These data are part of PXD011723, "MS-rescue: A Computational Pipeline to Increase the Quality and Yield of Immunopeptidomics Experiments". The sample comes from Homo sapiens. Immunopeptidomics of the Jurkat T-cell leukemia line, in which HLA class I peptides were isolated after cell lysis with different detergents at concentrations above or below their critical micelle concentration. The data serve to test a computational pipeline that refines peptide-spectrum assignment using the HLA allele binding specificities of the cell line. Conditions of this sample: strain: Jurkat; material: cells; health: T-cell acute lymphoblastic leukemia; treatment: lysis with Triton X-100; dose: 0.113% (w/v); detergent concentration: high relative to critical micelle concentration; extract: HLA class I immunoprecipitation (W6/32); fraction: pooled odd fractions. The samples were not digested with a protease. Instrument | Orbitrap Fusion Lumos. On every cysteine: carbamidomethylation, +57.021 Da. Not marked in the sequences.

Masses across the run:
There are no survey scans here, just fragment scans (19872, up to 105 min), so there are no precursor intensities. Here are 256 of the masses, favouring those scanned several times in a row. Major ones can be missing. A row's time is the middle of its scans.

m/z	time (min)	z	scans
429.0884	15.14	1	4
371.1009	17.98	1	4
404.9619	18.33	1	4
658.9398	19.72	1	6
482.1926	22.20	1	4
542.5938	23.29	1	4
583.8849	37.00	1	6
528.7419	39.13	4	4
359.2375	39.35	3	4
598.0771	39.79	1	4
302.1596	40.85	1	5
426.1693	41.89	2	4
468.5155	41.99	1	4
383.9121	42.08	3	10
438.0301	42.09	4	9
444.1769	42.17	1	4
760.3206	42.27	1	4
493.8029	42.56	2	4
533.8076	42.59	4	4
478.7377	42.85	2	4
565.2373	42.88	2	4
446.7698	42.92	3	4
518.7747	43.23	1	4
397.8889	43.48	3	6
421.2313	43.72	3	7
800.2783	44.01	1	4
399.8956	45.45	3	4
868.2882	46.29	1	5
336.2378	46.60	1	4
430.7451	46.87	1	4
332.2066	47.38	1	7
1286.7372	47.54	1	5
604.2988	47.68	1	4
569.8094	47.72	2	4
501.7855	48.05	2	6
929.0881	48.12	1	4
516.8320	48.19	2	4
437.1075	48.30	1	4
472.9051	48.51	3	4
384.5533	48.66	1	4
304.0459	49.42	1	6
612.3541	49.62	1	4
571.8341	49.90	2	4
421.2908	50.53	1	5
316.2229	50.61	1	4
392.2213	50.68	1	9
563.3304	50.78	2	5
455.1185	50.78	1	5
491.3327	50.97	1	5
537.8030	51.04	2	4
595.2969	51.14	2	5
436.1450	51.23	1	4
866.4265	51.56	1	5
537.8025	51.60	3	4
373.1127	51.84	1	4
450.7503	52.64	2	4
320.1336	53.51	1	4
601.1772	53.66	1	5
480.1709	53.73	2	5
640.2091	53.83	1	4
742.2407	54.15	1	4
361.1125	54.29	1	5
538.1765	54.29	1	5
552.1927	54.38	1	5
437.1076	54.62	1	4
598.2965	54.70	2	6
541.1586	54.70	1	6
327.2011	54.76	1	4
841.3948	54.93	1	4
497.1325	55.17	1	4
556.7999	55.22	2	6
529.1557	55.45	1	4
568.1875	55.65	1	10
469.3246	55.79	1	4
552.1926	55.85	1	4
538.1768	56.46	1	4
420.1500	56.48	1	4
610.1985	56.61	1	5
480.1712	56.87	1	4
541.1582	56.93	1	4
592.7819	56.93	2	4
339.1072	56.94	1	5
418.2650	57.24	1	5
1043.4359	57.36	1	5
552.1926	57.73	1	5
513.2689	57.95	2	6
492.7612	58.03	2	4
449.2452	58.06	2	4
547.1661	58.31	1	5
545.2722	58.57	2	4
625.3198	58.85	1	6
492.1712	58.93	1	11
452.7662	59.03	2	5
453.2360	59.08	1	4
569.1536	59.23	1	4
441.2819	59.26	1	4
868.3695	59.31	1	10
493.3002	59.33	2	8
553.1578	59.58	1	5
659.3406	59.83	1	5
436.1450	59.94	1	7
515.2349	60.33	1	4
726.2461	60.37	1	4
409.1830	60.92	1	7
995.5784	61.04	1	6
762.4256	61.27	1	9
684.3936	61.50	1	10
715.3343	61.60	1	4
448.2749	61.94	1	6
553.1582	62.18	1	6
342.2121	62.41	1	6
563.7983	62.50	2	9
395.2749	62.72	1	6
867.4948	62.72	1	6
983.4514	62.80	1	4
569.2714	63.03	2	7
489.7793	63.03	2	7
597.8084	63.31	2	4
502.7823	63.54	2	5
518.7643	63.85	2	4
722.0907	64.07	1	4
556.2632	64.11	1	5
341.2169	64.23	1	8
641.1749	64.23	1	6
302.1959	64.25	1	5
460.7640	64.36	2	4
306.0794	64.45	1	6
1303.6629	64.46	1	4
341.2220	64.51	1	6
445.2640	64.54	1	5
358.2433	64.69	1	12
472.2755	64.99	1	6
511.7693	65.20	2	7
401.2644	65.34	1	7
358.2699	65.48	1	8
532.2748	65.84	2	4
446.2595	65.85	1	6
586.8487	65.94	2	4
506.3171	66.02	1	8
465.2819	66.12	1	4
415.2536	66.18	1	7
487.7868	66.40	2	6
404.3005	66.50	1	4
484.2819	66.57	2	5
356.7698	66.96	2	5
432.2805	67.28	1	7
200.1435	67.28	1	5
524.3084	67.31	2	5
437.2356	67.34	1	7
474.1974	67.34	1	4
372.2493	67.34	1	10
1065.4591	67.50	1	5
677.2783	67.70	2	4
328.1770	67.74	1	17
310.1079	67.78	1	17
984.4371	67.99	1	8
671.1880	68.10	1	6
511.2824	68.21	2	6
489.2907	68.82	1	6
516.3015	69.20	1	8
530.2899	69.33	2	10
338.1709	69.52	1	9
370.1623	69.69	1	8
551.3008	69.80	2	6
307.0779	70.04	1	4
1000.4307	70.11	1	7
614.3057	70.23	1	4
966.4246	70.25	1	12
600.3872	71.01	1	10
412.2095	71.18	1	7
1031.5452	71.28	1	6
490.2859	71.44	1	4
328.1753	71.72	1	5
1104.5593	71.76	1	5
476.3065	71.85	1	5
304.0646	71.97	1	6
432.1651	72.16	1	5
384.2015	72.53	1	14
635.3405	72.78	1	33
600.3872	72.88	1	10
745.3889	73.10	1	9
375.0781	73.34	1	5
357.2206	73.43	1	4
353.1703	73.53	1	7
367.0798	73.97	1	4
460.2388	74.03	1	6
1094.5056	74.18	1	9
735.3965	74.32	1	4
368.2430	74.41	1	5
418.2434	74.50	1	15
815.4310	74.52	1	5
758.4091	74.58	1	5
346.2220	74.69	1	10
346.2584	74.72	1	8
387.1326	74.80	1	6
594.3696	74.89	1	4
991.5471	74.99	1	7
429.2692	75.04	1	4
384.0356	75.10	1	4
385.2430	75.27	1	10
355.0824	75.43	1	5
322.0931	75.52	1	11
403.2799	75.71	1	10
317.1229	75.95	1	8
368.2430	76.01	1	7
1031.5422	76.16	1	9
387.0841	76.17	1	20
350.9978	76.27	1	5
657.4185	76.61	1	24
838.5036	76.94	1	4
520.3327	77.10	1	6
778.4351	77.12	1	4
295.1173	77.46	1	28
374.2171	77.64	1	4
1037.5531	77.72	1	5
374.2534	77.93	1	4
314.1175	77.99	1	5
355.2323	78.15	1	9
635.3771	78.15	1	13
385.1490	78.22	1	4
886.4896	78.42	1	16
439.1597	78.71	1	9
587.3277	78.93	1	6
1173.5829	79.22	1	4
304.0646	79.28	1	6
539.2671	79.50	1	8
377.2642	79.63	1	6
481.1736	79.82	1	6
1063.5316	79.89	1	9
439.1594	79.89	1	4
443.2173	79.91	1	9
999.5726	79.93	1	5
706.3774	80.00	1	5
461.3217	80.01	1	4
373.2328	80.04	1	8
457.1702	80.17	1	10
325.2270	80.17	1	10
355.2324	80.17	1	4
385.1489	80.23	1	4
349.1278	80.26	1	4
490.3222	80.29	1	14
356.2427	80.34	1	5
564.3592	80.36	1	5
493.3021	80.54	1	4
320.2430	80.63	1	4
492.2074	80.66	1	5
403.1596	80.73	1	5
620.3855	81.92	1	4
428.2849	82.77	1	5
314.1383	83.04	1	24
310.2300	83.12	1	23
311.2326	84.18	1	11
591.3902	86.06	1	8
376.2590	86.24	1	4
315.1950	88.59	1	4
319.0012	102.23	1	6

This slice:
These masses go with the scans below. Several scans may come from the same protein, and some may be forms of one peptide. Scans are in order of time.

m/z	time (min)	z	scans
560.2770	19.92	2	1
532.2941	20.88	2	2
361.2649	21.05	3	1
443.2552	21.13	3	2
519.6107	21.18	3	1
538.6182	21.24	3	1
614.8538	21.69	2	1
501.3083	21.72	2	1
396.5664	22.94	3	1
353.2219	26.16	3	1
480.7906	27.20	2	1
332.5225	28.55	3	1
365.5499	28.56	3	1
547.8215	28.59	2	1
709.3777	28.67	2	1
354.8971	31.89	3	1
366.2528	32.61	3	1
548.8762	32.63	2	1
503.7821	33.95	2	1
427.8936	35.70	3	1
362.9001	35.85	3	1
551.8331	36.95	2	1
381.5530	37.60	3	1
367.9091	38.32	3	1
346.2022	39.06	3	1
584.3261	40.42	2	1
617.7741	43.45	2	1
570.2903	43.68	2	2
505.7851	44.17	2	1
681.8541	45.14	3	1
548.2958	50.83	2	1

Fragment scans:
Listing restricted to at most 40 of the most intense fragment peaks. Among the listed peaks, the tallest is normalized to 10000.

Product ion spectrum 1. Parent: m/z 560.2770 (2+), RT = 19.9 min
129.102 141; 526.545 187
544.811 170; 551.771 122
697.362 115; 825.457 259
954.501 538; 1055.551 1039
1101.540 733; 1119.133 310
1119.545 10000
Candidate sequences:
1) RPDAEKKEM(ox), very likely
Matched peaks: 551.771: precursor-NH3^2, 697.362: b6, 825.457: b7, 954.501: b8, 1119.545: precursor

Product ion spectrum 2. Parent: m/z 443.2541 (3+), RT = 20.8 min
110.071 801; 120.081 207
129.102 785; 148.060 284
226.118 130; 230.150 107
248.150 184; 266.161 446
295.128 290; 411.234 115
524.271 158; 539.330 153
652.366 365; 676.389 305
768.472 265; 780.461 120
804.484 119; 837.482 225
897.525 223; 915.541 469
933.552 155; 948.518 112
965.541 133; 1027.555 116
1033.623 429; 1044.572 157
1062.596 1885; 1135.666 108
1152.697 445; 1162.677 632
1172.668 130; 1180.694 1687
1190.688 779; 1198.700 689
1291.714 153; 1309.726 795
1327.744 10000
Candidate sequences:
1) HKPQGKKTKFE, near certain
Matched peaks: 110.071: immonium H, 120.081: immonium F, 148.060: y1, 248.150: b2-H2O, 266.161: b2, 295.128: y2, 411.234: internal KPQG, 524.271: y4, 539.330: internal PQGKK, 652.366: y5, 676.389: b6, 780.461: y6, 804.484: b7, 837.482: y7, 948.518: y8-NH3, 965.541: y8, 1033.623: b9, 1062.596: y9, 1152.697: a10, 1162.677: b10-H2O, 1172.668: y10-H2O, 1180.694: b10, 1190.688: y10, 1327.744: precursor

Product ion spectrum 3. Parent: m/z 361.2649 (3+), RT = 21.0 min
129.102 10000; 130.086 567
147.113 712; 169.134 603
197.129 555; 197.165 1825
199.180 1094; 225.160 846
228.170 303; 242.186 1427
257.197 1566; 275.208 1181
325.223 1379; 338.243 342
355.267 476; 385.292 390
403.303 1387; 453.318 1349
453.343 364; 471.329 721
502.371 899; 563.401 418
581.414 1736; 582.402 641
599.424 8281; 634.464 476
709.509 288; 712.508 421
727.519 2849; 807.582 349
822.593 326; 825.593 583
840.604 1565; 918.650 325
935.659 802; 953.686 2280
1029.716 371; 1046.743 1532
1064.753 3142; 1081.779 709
Candidate sequences:
1) KILKPVKKK, near certain
Matched peaks: 129.102: y1-H2O, 130.086: y1-NH3, 147.113: y1, 169.134: b3-H2O^2, 197.129: internal PV, 225.160: b2-NH3, 228.170: internal VK, 242.186: b2, 257.197: y2-H2O, 275.208: y2, 325.223: internal KPV, 338.243: b3-NH3, 355.267: b3, 385.292: y3-H2O, 403.303: y3, 453.318: internal KPVK, 502.371: y4, 582.402: y5-NH3, 599.424: y5, 727.519: y6, 807.582: b7, 840.604: y7, 918.650: b8-NH3, 953.686: y8, 1081.779: precursor

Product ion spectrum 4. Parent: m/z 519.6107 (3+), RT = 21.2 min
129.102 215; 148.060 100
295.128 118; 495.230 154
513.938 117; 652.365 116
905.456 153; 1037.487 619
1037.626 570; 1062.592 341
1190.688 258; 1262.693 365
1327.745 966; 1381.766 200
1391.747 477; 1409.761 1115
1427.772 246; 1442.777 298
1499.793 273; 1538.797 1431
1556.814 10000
Compared with scan 2, the neutral mass is about 229.07 Da heavier. Shared peaks include that scan's y1, y2, y5, y9 and y10. Moved by the same mass: scan 2's b2 to 495.230 (b5 here), b6 to 905.456 (b9 here), b9 to 1262.693 (b12 here), b10 to 1409.761 (b13 here).
Candidate sequences:
1) GGDHKPQGKKTKFE, near certain
Matched peaks: 148.060: y1, 295.128: y2, 495.230: b5, 513.938: precursor-NH3^3, 652.365: y5, 905.456: b9, 1062.592: y9, 1190.688: y10, 1262.693: b12, 1327.745: y11, 1381.766: a13, 1391.747: b13-H2O, 1409.761: b13, 1442.777: y12, 1499.793: y13, 1556.814: precursor

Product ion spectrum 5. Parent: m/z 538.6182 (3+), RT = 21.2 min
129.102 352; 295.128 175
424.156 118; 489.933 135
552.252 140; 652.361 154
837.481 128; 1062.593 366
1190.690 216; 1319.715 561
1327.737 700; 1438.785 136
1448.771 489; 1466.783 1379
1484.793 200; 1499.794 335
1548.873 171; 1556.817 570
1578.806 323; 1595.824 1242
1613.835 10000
Compared with scan 4, the neutral mass is about 57.02 Da heavier. Recurring here: scan 4's y2, y5, y9, y10, y11 and y13. Moved by the same mass: that scan's b5 to 552.252 (b6 here), b12 to 1319.715 (b13 here), b13 to 1466.783 (b14 here).
Candidate sequences:
1) GGGDHKPQGKKTKFE, near certain
Matched peaks: 295.128: y2, 424.156: b5, 552.252: b6, 652.361: y5, 837.481: y7, 1062.593: y9, 1190.690: y10, 1319.715: b13, 1327.737: y11, 1438.785: a14, 1448.771: b14-H2O, 1466.783: b14, 1499.794: y13, 1556.817: y14, 1613.835: precursor

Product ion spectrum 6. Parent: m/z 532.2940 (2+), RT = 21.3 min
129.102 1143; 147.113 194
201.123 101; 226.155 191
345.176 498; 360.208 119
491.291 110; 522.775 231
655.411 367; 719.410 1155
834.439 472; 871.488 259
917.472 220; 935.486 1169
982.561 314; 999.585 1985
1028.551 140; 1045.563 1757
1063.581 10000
Candidate sequences:
1) KTDPKM(ox)LSK, near certain
Matched peaks: 129.102: y1-H2O, 147.113: y1, 345.176: b3, 360.208: y6^2, 655.411: y6-CH4SO, 719.410: y6, 834.439: y7, 871.488: y8-CH4SO, 917.472: b8, 935.486: y8, 1063.581: precursor

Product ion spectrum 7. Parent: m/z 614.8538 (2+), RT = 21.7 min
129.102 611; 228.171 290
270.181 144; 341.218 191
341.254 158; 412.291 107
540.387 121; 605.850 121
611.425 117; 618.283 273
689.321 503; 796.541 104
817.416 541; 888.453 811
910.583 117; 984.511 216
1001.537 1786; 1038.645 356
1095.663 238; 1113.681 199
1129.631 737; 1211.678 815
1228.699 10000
Candidate sequences:
1) VKLAKAGKNQGD, near certain
Matched peaks: 228.171: b2, 341.254: b3, 412.291: b4, 540.387: b5, 605.850: precursor-H2O^2, 611.425: b6, 618.283: y6, 689.321: y7, 796.541: b8, 817.416: y8, 888.453: y9, 910.583: b9, 984.511: y10-NH3, 1001.537: y10, 1038.645: b10, 1095.663: b11, 1129.631: y11, 1228.699: precursor

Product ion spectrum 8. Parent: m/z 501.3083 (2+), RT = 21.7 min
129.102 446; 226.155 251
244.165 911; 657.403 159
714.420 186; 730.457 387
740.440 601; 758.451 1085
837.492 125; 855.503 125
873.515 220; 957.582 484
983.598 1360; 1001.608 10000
Candidate sequences:
1) RSAKTLTPK, very likely
Matched peaks: 129.102: y1-H2O, 226.155: y2-H2O, 244.165: y2, 657.403: b6, 730.457: a7, 740.440: b7-H2O, 758.451: b7, 837.492: b8-H2O, 855.503: b8, 1001.608: precursor

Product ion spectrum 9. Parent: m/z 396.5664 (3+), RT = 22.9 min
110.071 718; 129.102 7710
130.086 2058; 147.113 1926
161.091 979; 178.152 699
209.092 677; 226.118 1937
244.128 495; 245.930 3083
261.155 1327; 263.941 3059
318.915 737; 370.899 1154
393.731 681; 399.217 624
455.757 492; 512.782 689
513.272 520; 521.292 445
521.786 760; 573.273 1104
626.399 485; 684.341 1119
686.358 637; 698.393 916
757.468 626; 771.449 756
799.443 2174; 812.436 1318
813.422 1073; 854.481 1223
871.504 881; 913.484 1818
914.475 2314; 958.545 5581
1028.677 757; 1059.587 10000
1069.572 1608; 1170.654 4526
Candidate sequences:
1) KTSNNRLLNK, near certain
Matched peaks: 129.102: y1-H2O, 130.086: y1-NH3, 147.113: y1, 244.128: y2-NH3, 261.155: y2, 399.217: b7-NH3^2, 455.757: b8-NH3^2, 512.782: b9-NH3^2, 521.292: b9^2, 521.786: y9-NH3^2, 626.399: y5-NH3, 684.341: b6-NH3, 757.468: y6, 854.481: y7-NH3, 871.504: y7, 958.545: y8, 1059.587: y9

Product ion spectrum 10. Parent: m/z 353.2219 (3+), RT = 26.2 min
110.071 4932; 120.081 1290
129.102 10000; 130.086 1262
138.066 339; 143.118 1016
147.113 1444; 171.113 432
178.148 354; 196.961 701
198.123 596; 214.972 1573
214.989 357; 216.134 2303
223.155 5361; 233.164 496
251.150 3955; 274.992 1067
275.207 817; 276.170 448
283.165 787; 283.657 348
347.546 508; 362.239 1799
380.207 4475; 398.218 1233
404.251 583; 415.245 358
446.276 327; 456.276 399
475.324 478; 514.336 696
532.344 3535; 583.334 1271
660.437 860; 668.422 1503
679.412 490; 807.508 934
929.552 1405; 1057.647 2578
Candidate sequences:
1) HIFKGLSKK, near certain
Matched peaks: 110.071: immonium H, 120.081: immonium F, 129.102: y1-H2O, 130.086: y1-NH3, 143.118: internal GL-CO, 147.113: y1, 171.113: internal GL, 198.123: internal SK-H2O, 216.134: internal SK, 223.155: a2, 251.150: b2, 275.207: y2, 276.170: internal FK, 283.165: b5-H2O^2, 283.657: b5-NH3^2, 347.546: precursor-NH3^3, 362.239: y3, 380.207: b3-H2O, 398.218: b3, 446.276: internal IFKG, 456.276: b8^2, 475.324: y4, 514.336: y5-H2O, 532.344: y5, 583.334: b5, 660.437: y6, 807.508: y7, 1057.647: precursor

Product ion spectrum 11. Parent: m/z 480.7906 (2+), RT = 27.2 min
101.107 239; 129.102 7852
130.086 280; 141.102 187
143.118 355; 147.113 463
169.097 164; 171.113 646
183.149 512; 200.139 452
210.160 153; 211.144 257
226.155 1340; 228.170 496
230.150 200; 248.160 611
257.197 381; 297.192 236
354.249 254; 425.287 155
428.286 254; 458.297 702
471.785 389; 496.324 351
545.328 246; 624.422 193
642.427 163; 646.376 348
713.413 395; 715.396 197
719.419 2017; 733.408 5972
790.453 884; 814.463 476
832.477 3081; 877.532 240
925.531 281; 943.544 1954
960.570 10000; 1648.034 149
Candidate sequences:
1) KVSTSPLTK, near certain
Matched peaks: 101.107: a1, 129.102: y1-H2O, 130.086: y1-NH3, 147.113: y1, 210.160: b2-H2O, 211.144: b2-NH3, 228.170: b2, 230.150: y2-H2O, 248.160: y2, 297.192: b3-H2O, 458.297: y4, 471.785: precursor-H2O^2, 545.328: y5, 646.376: y6, 713.413: b7, 715.396: y7-H2O, 733.408: y7, 814.463: b8, 832.477: y8, 960.570: precursor

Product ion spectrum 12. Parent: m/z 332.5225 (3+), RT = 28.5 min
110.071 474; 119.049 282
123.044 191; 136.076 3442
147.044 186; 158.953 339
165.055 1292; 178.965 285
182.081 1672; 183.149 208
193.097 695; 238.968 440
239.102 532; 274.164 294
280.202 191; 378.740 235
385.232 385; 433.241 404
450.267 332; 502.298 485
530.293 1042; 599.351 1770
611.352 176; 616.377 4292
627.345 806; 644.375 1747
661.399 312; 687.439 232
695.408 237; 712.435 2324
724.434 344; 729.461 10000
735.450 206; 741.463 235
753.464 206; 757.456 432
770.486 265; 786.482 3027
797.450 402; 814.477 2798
Candidate sequences:
1) HRRPPIGY, near certain
Matched peaks: 110.071: immonium H, 136.076: immonium Y, 182.081: y1, 239.102: y2, 274.164: b4^2, 433.241: b3-NH3, 450.267: b3, 530.293: b4-NH3, 616.377: a5, 627.345: b5-NH3, 644.375: b5, 729.461: a6, 757.456: b6, 786.482: a7, 797.450: b7-NH3, 814.477: b7

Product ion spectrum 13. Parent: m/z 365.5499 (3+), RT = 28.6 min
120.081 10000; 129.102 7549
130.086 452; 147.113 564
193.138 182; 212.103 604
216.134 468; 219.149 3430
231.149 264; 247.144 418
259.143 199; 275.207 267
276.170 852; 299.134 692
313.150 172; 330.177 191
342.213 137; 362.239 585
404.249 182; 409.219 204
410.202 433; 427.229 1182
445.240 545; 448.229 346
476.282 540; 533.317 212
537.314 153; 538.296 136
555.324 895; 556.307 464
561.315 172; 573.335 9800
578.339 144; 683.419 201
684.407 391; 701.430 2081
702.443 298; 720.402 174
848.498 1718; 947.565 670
Candidate sequences:
1) FVFKPNSKK, near certain
Matched peaks: 120.081: immonium F, 129.102: y1-H2O, 130.086: y1-NH3, 147.113: y1, 212.103: internal PN, 216.134: internal SK, 219.149: a2, 247.144: b2, 275.207: y2, 276.170: internal FK, 299.134: internal PNS, 330.177: internal NSK, 342.213: y6-H2O^2, 362.239: y3, 427.229: internal KPNS, 476.282: y4, 555.324: y5-H2O, 556.307: y5-NH3, 573.335: y5, 683.419: y6-H2O, 684.407: y6-NH3, 701.430: y6, 848.498: y7, 947.565: y8

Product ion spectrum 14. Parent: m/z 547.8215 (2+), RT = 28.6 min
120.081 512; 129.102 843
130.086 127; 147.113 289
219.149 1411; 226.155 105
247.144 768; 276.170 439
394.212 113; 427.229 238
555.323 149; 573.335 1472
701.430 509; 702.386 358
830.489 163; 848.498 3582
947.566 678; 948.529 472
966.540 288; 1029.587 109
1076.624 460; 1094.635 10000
Same neutral mass as scan 13, at another charge and at about the same time. The peaks in common include scan 13's b2, y1, y5, y6, y7 and y8.
Candidate sequences:
1) FVFKPNSKK, near certain
Matched peaks: 120.081: immonium F, 129.102: y1-H2O, 130.086: y1-NH3, 147.113: y1, 219.149: a2, 226.155: internal KP, 247.144: b2, 276.170: internal FK, 394.212: b3, 427.229: internal KPNS, 555.323: y5-H2O, 573.335: y5, 701.430: y6, 830.489: y7-H2O, 848.498: y7, 947.566: y8, 948.529: b8, 1094.635: precursor

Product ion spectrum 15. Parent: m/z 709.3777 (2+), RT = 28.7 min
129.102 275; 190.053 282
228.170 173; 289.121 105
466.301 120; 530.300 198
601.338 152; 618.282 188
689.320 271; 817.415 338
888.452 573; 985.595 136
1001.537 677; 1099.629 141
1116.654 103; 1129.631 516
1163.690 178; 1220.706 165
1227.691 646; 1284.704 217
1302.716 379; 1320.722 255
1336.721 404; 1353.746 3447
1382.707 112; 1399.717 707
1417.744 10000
Compared with scan 7, the neutral mass is about 189.05 Da heavier. The peaks in common include scan 7's y6, y7, y8, y9, y10 and y11. Shifted by that mass: scan 7's b3 to 530.300 (b4 here), b4 to 601.338 (b5 here), b9 to 1099.629 (b10 here), b10 to 1227.691 (b11 here), b11 to 1284.704 (b12 here).
Candidate sequences:
1) (ac)-M(ox)VKLAKAGKNQGD, near certain
Matched peaks: 190.053: b1, 289.121: b2, 466.301: b4-CH4SO, 530.300: b4, 601.338: b5, 618.282: y6, 689.320: y7, 817.415: y8, 888.452: y9, 1001.537: y10, 1099.629: b10, 1129.631: y11, 1163.690: b11-CH4SO, 1220.706: b12-CH4SO, 1227.691: b11, 1284.704: b12, 1417.744: precursor

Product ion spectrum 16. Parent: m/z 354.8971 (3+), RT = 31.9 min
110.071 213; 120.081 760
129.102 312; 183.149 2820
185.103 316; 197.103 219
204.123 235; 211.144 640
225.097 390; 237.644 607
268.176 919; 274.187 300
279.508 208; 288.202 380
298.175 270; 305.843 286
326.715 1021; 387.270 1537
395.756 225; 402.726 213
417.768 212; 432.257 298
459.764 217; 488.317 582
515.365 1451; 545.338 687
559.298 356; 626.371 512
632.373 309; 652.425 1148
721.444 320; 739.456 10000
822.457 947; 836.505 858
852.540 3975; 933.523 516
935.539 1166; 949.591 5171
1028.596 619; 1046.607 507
Candidate sequences:
1) LPISHKRVL, near certain
Matched peaks: 110.071: immonium H, 183.149: a2, 197.103: internal SH-CO, 211.144: b2, 225.097: internal SH, 298.175: internal PIS, 326.715: y5^2, 387.270: y3, 417.768: y7-H2O^2, 515.365: y4, 652.425: y5, 721.444: y6-H2O, 739.456: y6, 852.540: y7, 949.591: y8

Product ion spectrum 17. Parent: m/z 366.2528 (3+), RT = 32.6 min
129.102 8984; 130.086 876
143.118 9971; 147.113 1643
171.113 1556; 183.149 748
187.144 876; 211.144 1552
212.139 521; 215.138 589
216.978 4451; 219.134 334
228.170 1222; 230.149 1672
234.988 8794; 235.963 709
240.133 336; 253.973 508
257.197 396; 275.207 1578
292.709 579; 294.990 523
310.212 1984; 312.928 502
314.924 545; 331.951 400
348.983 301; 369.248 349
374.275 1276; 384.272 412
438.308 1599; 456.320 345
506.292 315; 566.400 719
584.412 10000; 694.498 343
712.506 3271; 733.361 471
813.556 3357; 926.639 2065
Candidate sequences:
1) GLLTKPIVKK, near certain
Matched peaks: 129.102: y1-H2O, 130.086: y1-NH3, 143.118: a2, 147.113: y1, 171.113: b2, 183.149: internal PI-CO, 187.144: internal LT-CO, 211.144: internal PI, 212.139: internal TK-H2O, 215.138: internal LT, 228.170: internal VK, 230.149: internal TK, 257.197: y2-H2O, 275.207: y2, 292.709: y5^2, 310.212: internal PIV, 374.275: y3, 438.308: internal KPIV, 456.320: internal LLTK, 584.412: y5, 712.506: y6, 813.556: y7, 926.639: y8

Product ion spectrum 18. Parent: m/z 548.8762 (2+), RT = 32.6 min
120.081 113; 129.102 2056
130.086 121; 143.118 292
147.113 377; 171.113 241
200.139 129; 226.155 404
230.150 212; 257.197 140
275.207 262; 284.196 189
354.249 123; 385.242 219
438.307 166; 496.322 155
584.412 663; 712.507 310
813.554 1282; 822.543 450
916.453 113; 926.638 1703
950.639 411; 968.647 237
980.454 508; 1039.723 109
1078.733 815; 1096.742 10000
The same neutral mass as scan 17, at another charge and at about the same time. The peaks in common include that scan's b2, y1, y2, y5, y6, y7 and y8.
Candidate sequences:
1) GLLTKPIVKK, near certain
Matched peaks: 129.102: y1-H2O, 130.086: y1-NH3, 143.118: a2, 147.113: y1, 171.113: b2, 257.197: y2-H2O, 275.207: y2, 284.196: b3, 385.242: b4, 438.307: internal KPIV, 584.412: y5, 712.507: y6, 813.554: y7, 822.543: b8, 926.638: y8, 950.639: b9, 1039.723: y9, 1096.742: precursor

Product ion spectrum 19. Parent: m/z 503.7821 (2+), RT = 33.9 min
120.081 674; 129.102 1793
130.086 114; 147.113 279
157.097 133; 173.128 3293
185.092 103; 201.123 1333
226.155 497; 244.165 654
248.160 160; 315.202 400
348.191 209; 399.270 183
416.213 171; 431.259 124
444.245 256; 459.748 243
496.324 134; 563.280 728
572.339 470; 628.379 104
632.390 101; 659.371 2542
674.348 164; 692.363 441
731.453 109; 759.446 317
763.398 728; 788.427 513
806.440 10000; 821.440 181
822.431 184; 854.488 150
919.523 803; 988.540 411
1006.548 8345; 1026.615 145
Candidate sequences:
1) SLFSKEAPK, near certain
Matched peaks: 120.081: immonium F, 129.102: y1-H2O, 130.086: y1-NH3, 147.113: y1, 173.128: a2, 201.123: b2, 226.155: y2-H2O, 244.165: y2, 315.202: y3, 348.191: b3, 416.213: internal SKEA, 444.245: y4, 572.339: y5, 659.371: y6, 674.348: b6-H2O, 692.363: b6, 763.398: b7, 788.427: y7-H2O, 806.440: y7, 919.523: y8

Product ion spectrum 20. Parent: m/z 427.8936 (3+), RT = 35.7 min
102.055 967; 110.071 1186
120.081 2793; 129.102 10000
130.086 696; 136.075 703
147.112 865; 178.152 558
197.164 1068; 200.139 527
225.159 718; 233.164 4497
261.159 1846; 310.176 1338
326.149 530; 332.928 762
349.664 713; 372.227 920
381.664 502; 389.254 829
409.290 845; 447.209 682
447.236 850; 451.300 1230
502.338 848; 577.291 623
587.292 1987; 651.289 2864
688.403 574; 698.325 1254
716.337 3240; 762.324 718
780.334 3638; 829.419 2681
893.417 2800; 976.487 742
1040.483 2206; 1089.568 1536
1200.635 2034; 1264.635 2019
Candidate sequences:
1) KLFLEGM(ox)HYK, near certain
Matched peaks: 102.055: immonium E, 110.071: immonium H, 120.081: immonium F, 129.102: y1-H2O, 130.086: y1-NH3, 136.075: immonium Y, 147.112: y1, 225.159: b2-NH3, 233.164: internal LF-CO, 261.159: internal LF, 310.176: y2, 326.149: y5^2, 372.227: b3-NH3, 381.664: y6-H2O^2, 389.254: b3, 447.209: y7^2, 447.236: y3, 502.338: b4, 577.291: y9^2, 587.292: y5-CH4SO, 651.289: y5, 688.403: b6, 716.337: y6-CH4SO, 762.324: y6-H2O, 780.334: y6, 829.419: y7-CH4SO, 893.417: y7, 976.487: y8-CH4SO, 1040.483: y8, 1089.568: y9-CH4SO

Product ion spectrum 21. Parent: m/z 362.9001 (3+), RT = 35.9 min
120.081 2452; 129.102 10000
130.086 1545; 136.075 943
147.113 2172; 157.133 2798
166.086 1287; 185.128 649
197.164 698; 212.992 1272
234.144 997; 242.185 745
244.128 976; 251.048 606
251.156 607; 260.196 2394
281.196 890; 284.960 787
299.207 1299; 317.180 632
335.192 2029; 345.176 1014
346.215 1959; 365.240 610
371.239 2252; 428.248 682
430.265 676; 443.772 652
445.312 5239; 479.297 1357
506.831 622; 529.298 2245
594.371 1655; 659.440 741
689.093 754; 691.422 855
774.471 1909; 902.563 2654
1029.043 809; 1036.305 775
Candidate sequences:
1) ALKDTIGKLK, near certain
Matched peaks: 129.102: y1-H2O, 130.086: y1-NH3, 147.113: y1, 157.133: a2, 185.128: b2, 242.185: y2-H2O, 260.196: y2, 299.207: internal IGK, 345.176: internal KDT, 428.248: b4, 445.312: y4, 529.298: b5, 659.440: y6, 774.471: y7, 902.563: y8

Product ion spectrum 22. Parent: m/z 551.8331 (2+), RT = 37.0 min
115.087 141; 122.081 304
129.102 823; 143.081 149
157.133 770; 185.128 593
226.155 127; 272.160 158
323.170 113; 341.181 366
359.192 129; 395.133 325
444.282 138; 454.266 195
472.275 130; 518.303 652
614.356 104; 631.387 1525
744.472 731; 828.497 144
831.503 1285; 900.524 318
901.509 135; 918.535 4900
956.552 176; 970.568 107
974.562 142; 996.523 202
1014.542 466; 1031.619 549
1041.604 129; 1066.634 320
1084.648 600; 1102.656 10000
Candidate sequences:
1) ALSSIISRQK, near certain
Matched peaks: 129.102: y1-H2O, 157.133: a2, 185.128: b2, 272.160: b3, 341.181: b4-H2O, 359.192: b4, 444.282: a5, 454.266: b5-H2O, 472.275: b5, 518.303: y4, 614.356: y5-NH3, 631.387: y5, 744.472: y6, 828.497: b8, 831.503: y7, 900.524: y8-H2O, 901.509: y8-NH3, 918.535: y8, 956.552: b9, 1031.619: y9, 1102.656: precursor

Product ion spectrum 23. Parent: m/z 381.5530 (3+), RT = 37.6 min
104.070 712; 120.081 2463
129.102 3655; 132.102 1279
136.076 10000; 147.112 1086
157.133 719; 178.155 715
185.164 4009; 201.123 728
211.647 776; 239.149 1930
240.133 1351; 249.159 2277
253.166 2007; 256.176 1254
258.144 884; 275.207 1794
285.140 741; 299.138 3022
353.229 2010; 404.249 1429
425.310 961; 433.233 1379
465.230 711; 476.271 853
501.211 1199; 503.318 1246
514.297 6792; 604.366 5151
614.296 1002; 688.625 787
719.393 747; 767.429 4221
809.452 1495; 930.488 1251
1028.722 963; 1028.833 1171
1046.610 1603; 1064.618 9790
Candidate sequences:
1) VLYYTVEKK, near certain
Matched peaks: 129.102: y1-H2O, 136.076: immonium Y, 147.112: y1, 185.164: a2, 275.207: y2, 404.249: y3, 503.318: y4, 604.366: y5, 767.429: y6, 930.488: y7

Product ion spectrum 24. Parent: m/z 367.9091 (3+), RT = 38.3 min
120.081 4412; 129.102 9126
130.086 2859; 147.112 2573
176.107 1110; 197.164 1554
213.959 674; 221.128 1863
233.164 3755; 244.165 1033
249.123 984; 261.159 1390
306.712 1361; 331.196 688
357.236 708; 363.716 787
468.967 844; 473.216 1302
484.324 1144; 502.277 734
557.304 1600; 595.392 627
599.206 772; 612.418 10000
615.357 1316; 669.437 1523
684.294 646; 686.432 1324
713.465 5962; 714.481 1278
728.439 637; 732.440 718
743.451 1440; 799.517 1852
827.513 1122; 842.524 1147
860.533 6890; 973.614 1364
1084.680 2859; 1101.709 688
Candidate sequences:
1) KLFTPRLVK, near certain
Matched peaks: 120.081: immonium F, 129.102: y1-H2O, 130.086: y1-NH3, 147.112: y1, 221.128: internal FT-CO, 233.164: internal LF-CO, 249.123: internal FT, 261.159: internal LF, 306.712: y5^2, 357.236: y6^2, 363.716: b6-NH3^2, 502.277: internal FTPR, 595.392: y5-NH3, 612.418: y5, 713.465: y6, 743.451: b6, 842.524: y7-H2O, 860.533: y7, 973.614: y8, 1101.709: precursor

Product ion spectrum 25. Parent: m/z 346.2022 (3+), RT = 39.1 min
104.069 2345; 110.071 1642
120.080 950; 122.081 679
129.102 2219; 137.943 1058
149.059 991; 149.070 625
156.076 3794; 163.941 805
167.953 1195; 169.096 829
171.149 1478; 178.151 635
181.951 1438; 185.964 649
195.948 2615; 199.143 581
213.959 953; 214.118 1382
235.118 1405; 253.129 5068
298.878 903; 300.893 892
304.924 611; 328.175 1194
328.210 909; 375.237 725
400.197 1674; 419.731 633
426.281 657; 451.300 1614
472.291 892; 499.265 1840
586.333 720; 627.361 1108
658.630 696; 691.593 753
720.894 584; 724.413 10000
Candidate sequences:
1) VVNPKVFPH, near certain
Matched peaks: 110.071: immonium H, 120.080: immonium F, 156.076: y1, 171.149: a2, 199.143: b2, 214.118: internal VN, 235.118: y2-H2O, 253.129: y2, 375.237: internal KVF, 400.197: y3, 419.731: y7^2, 472.291: internal PKVF, 499.265: y4, 627.361: y5, 724.413: y6

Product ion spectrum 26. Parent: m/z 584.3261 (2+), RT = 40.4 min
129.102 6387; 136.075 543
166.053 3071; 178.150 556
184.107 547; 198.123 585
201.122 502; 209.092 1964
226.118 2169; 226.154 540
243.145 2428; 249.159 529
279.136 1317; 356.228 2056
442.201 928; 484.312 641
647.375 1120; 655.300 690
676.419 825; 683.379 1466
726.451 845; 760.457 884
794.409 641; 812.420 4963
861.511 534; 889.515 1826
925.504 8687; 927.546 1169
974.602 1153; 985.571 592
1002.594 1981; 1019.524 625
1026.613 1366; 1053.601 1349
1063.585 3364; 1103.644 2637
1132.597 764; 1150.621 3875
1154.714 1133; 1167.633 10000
Candidate sequences:
1) NKIEKIYIM(ox), near certain
Matched peaks: 136.075: immonium Y, 166.053: y1, 226.118: b2-NH3, 243.145: b2, 279.136: y2, 356.228: b3, 442.201: y3, 484.312: internal IEKI, 683.379: y5, 726.451: b6, 794.409: y6-H2O, 812.420: y6, 861.511: y7-CH4SO, 889.515: b7, 925.504: y7, 974.602: a8, 985.571: b8-NH3, 1002.594: b8, 1053.601: y8

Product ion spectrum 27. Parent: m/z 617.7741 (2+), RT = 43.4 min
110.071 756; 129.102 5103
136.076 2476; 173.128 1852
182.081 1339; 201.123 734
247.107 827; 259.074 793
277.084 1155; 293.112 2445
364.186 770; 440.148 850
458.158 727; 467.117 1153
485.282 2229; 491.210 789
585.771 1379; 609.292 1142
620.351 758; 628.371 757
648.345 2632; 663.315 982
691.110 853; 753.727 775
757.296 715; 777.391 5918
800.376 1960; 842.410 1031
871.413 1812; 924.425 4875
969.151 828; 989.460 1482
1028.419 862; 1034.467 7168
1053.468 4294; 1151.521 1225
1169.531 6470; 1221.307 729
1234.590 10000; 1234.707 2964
Candidate sequences:
1) SRIQYEM(ox)EY, near certain
Matched peaks: 136.076: immonium Y, 182.081: y1, 293.112: y2-H2O, 440.148: y3-H2O, 458.158: y3, 485.282: b4, 585.771: precursor-CH4SO^2, 620.351: a5, 648.345: b5, 777.391: b6, 924.425: b7, 989.460: b8-CH4SO, 1053.468: b8

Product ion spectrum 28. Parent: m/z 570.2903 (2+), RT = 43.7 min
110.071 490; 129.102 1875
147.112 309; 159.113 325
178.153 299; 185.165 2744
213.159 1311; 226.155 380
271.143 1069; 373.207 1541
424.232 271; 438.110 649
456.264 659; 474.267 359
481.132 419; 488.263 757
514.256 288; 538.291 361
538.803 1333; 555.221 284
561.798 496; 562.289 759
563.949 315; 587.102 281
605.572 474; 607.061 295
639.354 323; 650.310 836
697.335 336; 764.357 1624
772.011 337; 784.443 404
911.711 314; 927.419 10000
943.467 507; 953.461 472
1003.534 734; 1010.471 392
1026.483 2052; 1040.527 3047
Candidate sequences:
1) IVYNYNPEK, near certain
Matched peaks: 129.102: y1-H2O, 147.112: y1, 185.165: a2, 213.159: b2, 373.207: y3, 555.221: internal YNYN, 650.310: y5, 764.357: y6, 927.419: y7, 1026.483: y8

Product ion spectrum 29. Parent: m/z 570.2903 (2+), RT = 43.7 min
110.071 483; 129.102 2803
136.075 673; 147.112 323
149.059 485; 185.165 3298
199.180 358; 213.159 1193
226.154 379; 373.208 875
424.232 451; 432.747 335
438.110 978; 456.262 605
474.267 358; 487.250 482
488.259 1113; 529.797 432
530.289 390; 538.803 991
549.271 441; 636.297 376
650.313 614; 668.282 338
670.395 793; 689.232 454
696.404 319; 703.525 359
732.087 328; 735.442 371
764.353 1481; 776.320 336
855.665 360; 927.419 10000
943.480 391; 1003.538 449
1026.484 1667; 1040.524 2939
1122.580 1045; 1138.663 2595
Same precursor as scan 28 and at about the same time. The peaks in common include scan 28's b2, y1, y3, y5, y6, y7 and y8.
Candidate sequences:
1) IVYNYNPEK, near certain
Matched peaks: 129.102: y1-H2O, 136.075: immonium Y, 147.112: y1, 185.165: a2, 213.159: b2, 373.208: y3, 487.250: y4, 636.297: b5-NH3, 650.313: y5, 764.353: y6, 927.419: y7, 1026.484: y8

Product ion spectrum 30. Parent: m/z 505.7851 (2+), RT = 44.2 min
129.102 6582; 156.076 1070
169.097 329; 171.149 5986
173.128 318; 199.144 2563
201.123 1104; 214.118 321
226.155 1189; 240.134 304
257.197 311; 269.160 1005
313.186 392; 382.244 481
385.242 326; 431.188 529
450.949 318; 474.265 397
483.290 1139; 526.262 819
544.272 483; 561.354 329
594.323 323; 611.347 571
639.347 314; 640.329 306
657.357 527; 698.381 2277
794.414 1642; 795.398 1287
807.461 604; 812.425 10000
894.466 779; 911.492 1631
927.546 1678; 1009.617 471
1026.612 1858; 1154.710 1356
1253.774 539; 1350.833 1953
Candidate sequences:
1) VVNSQTLLH, near certain
Matched peaks: 156.076: y1, 171.149: a2, 199.144: b2, 214.118: internal VN, 269.160: y2, 313.186: b3, 382.244: y3, 431.188: internal NSQT, 483.290: y4, 594.323: y5-NH3, 611.347: y5, 698.381: y6, 794.414: y7-H2O, 795.398: y7-NH3, 812.425: y7, 894.466: y8-NH3, 911.492: y8

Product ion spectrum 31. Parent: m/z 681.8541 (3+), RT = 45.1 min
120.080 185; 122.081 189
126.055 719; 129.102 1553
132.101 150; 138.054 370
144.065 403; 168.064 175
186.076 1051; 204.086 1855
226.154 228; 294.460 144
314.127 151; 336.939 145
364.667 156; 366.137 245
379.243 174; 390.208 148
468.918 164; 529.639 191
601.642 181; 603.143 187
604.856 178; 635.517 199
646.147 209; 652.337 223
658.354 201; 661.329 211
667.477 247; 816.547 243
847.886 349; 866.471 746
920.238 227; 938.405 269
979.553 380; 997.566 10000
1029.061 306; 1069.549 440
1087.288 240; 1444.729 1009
Candidate sequences: no reliable match

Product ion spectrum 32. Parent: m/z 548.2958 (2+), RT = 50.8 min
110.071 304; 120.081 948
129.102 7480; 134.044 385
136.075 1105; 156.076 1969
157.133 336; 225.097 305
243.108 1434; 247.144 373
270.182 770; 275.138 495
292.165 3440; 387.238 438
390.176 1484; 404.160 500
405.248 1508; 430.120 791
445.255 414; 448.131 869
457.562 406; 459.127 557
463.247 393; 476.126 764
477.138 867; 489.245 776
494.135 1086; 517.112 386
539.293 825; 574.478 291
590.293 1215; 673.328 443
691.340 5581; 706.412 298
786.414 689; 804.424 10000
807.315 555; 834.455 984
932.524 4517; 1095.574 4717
Candidate sequences:
1) YKITTVFSH, near certain
Matched peaks: 110.071: immonium H, 120.081: immonium F, 136.075: immonium Y, 156.076: y1, 225.097: y2-H2O, 243.108: y2, 247.144: internal VF, 275.138: b2-NH3, 292.165: b2, 387.238: b3-H2O, 390.176: y3, 405.248: b3, 489.245: y4, 539.293: precursor-H2O^2, 590.293: y5, 673.328: y6-H2O, 691.340: y6, 706.412: b6, 786.414: y7-H2O, 804.424: y7, 932.524: y8, 1095.574: precursor

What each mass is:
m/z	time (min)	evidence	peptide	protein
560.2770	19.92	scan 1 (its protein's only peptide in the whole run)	RPDAEKKEM(ox)	ARPC2 (rests on one peptide)
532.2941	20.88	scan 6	KTDPKM(ox)LSK	ORC3
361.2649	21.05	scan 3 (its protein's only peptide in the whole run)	KILKPVKKK	CSNK2A2 (or a close relative) (rests on one peptide)
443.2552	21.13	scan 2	HKPQGKKTKFE	NCL
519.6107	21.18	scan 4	GGDHKPQGKKTKFE	NCL
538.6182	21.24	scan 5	GGGDHKPQGKKTKFE	NCL
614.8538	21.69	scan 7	VKLAKAGKNQGD	NCL
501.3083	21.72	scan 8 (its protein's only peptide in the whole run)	RSAKTLTPK	GNPAT (rests on one peptide)
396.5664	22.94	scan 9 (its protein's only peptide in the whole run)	KTSNNRLLNK	MAPKAPK3 (rests on one peptide)
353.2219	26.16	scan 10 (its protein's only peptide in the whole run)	HIFKGLSKK	TANC1 (or a close relative) (rests on one peptide)
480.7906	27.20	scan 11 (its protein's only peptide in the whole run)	KVSTSPLTK	TMX2 (rests on one peptide)
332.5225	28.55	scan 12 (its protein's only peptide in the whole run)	HRRPPIGY	REEP4 (rests on one peptide)
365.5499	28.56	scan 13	FVFKPNSKK	ORC3
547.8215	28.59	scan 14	FVFKPNSKK	ORC3
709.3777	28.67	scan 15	(ac)-M(ox)VKLAKAGKNQGD	NCL
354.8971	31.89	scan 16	LPISHKRVL	USP11
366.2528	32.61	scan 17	GLLTKPIVKK	KBTBD6 (or a close relative)
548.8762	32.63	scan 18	GLLTKPIVKK	KBTBD6 (or a close relative)
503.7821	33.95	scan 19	SLFSKEAPK	DDX24
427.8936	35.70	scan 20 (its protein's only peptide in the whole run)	KLFLEGM(ox)HYK	RABGEF1 (rests on one peptide)
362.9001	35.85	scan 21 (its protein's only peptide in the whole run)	ALKDTIGKLK	ODF2 (rests on one peptide)
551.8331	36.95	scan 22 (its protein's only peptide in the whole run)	ALSSIISRQK	STX8 (rests on one peptide)
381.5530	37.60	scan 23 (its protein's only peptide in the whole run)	VLYYTVEKK	IP6K2 (rests on one peptide)
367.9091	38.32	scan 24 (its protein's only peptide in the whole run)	KLFTPRLVK	NOP14 (rests on one peptide)
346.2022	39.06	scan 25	VVNPKVFPH	DEPDC5
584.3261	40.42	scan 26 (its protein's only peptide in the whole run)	NKIEKIYIM(ox)	TNFRSF8 (rests on one peptide)
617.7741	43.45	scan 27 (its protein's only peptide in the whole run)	SRIQYEM(ox)EY	MFF (rests on one peptide)
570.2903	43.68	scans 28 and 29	IVYNYNPEK	SETX
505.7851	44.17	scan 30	VVNSQTLLH	ARID2
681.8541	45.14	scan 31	unlabelled	-
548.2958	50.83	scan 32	YKITTVFSH	RPS27 (or a close relative)

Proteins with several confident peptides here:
- Scans 2, 4, 5, 7 and 15: 5 peptides of Nucleolin (NCL, P19338). These scans cover residues 1-13 and 696-710 of its 710 residues.
- Scans 6, 13 and 14: 2 peptides of Origin recognition complex subunit 3 (ORC3, Q9UBD5). These scans cover residues 11-19 and 194-202 of its 711 residues.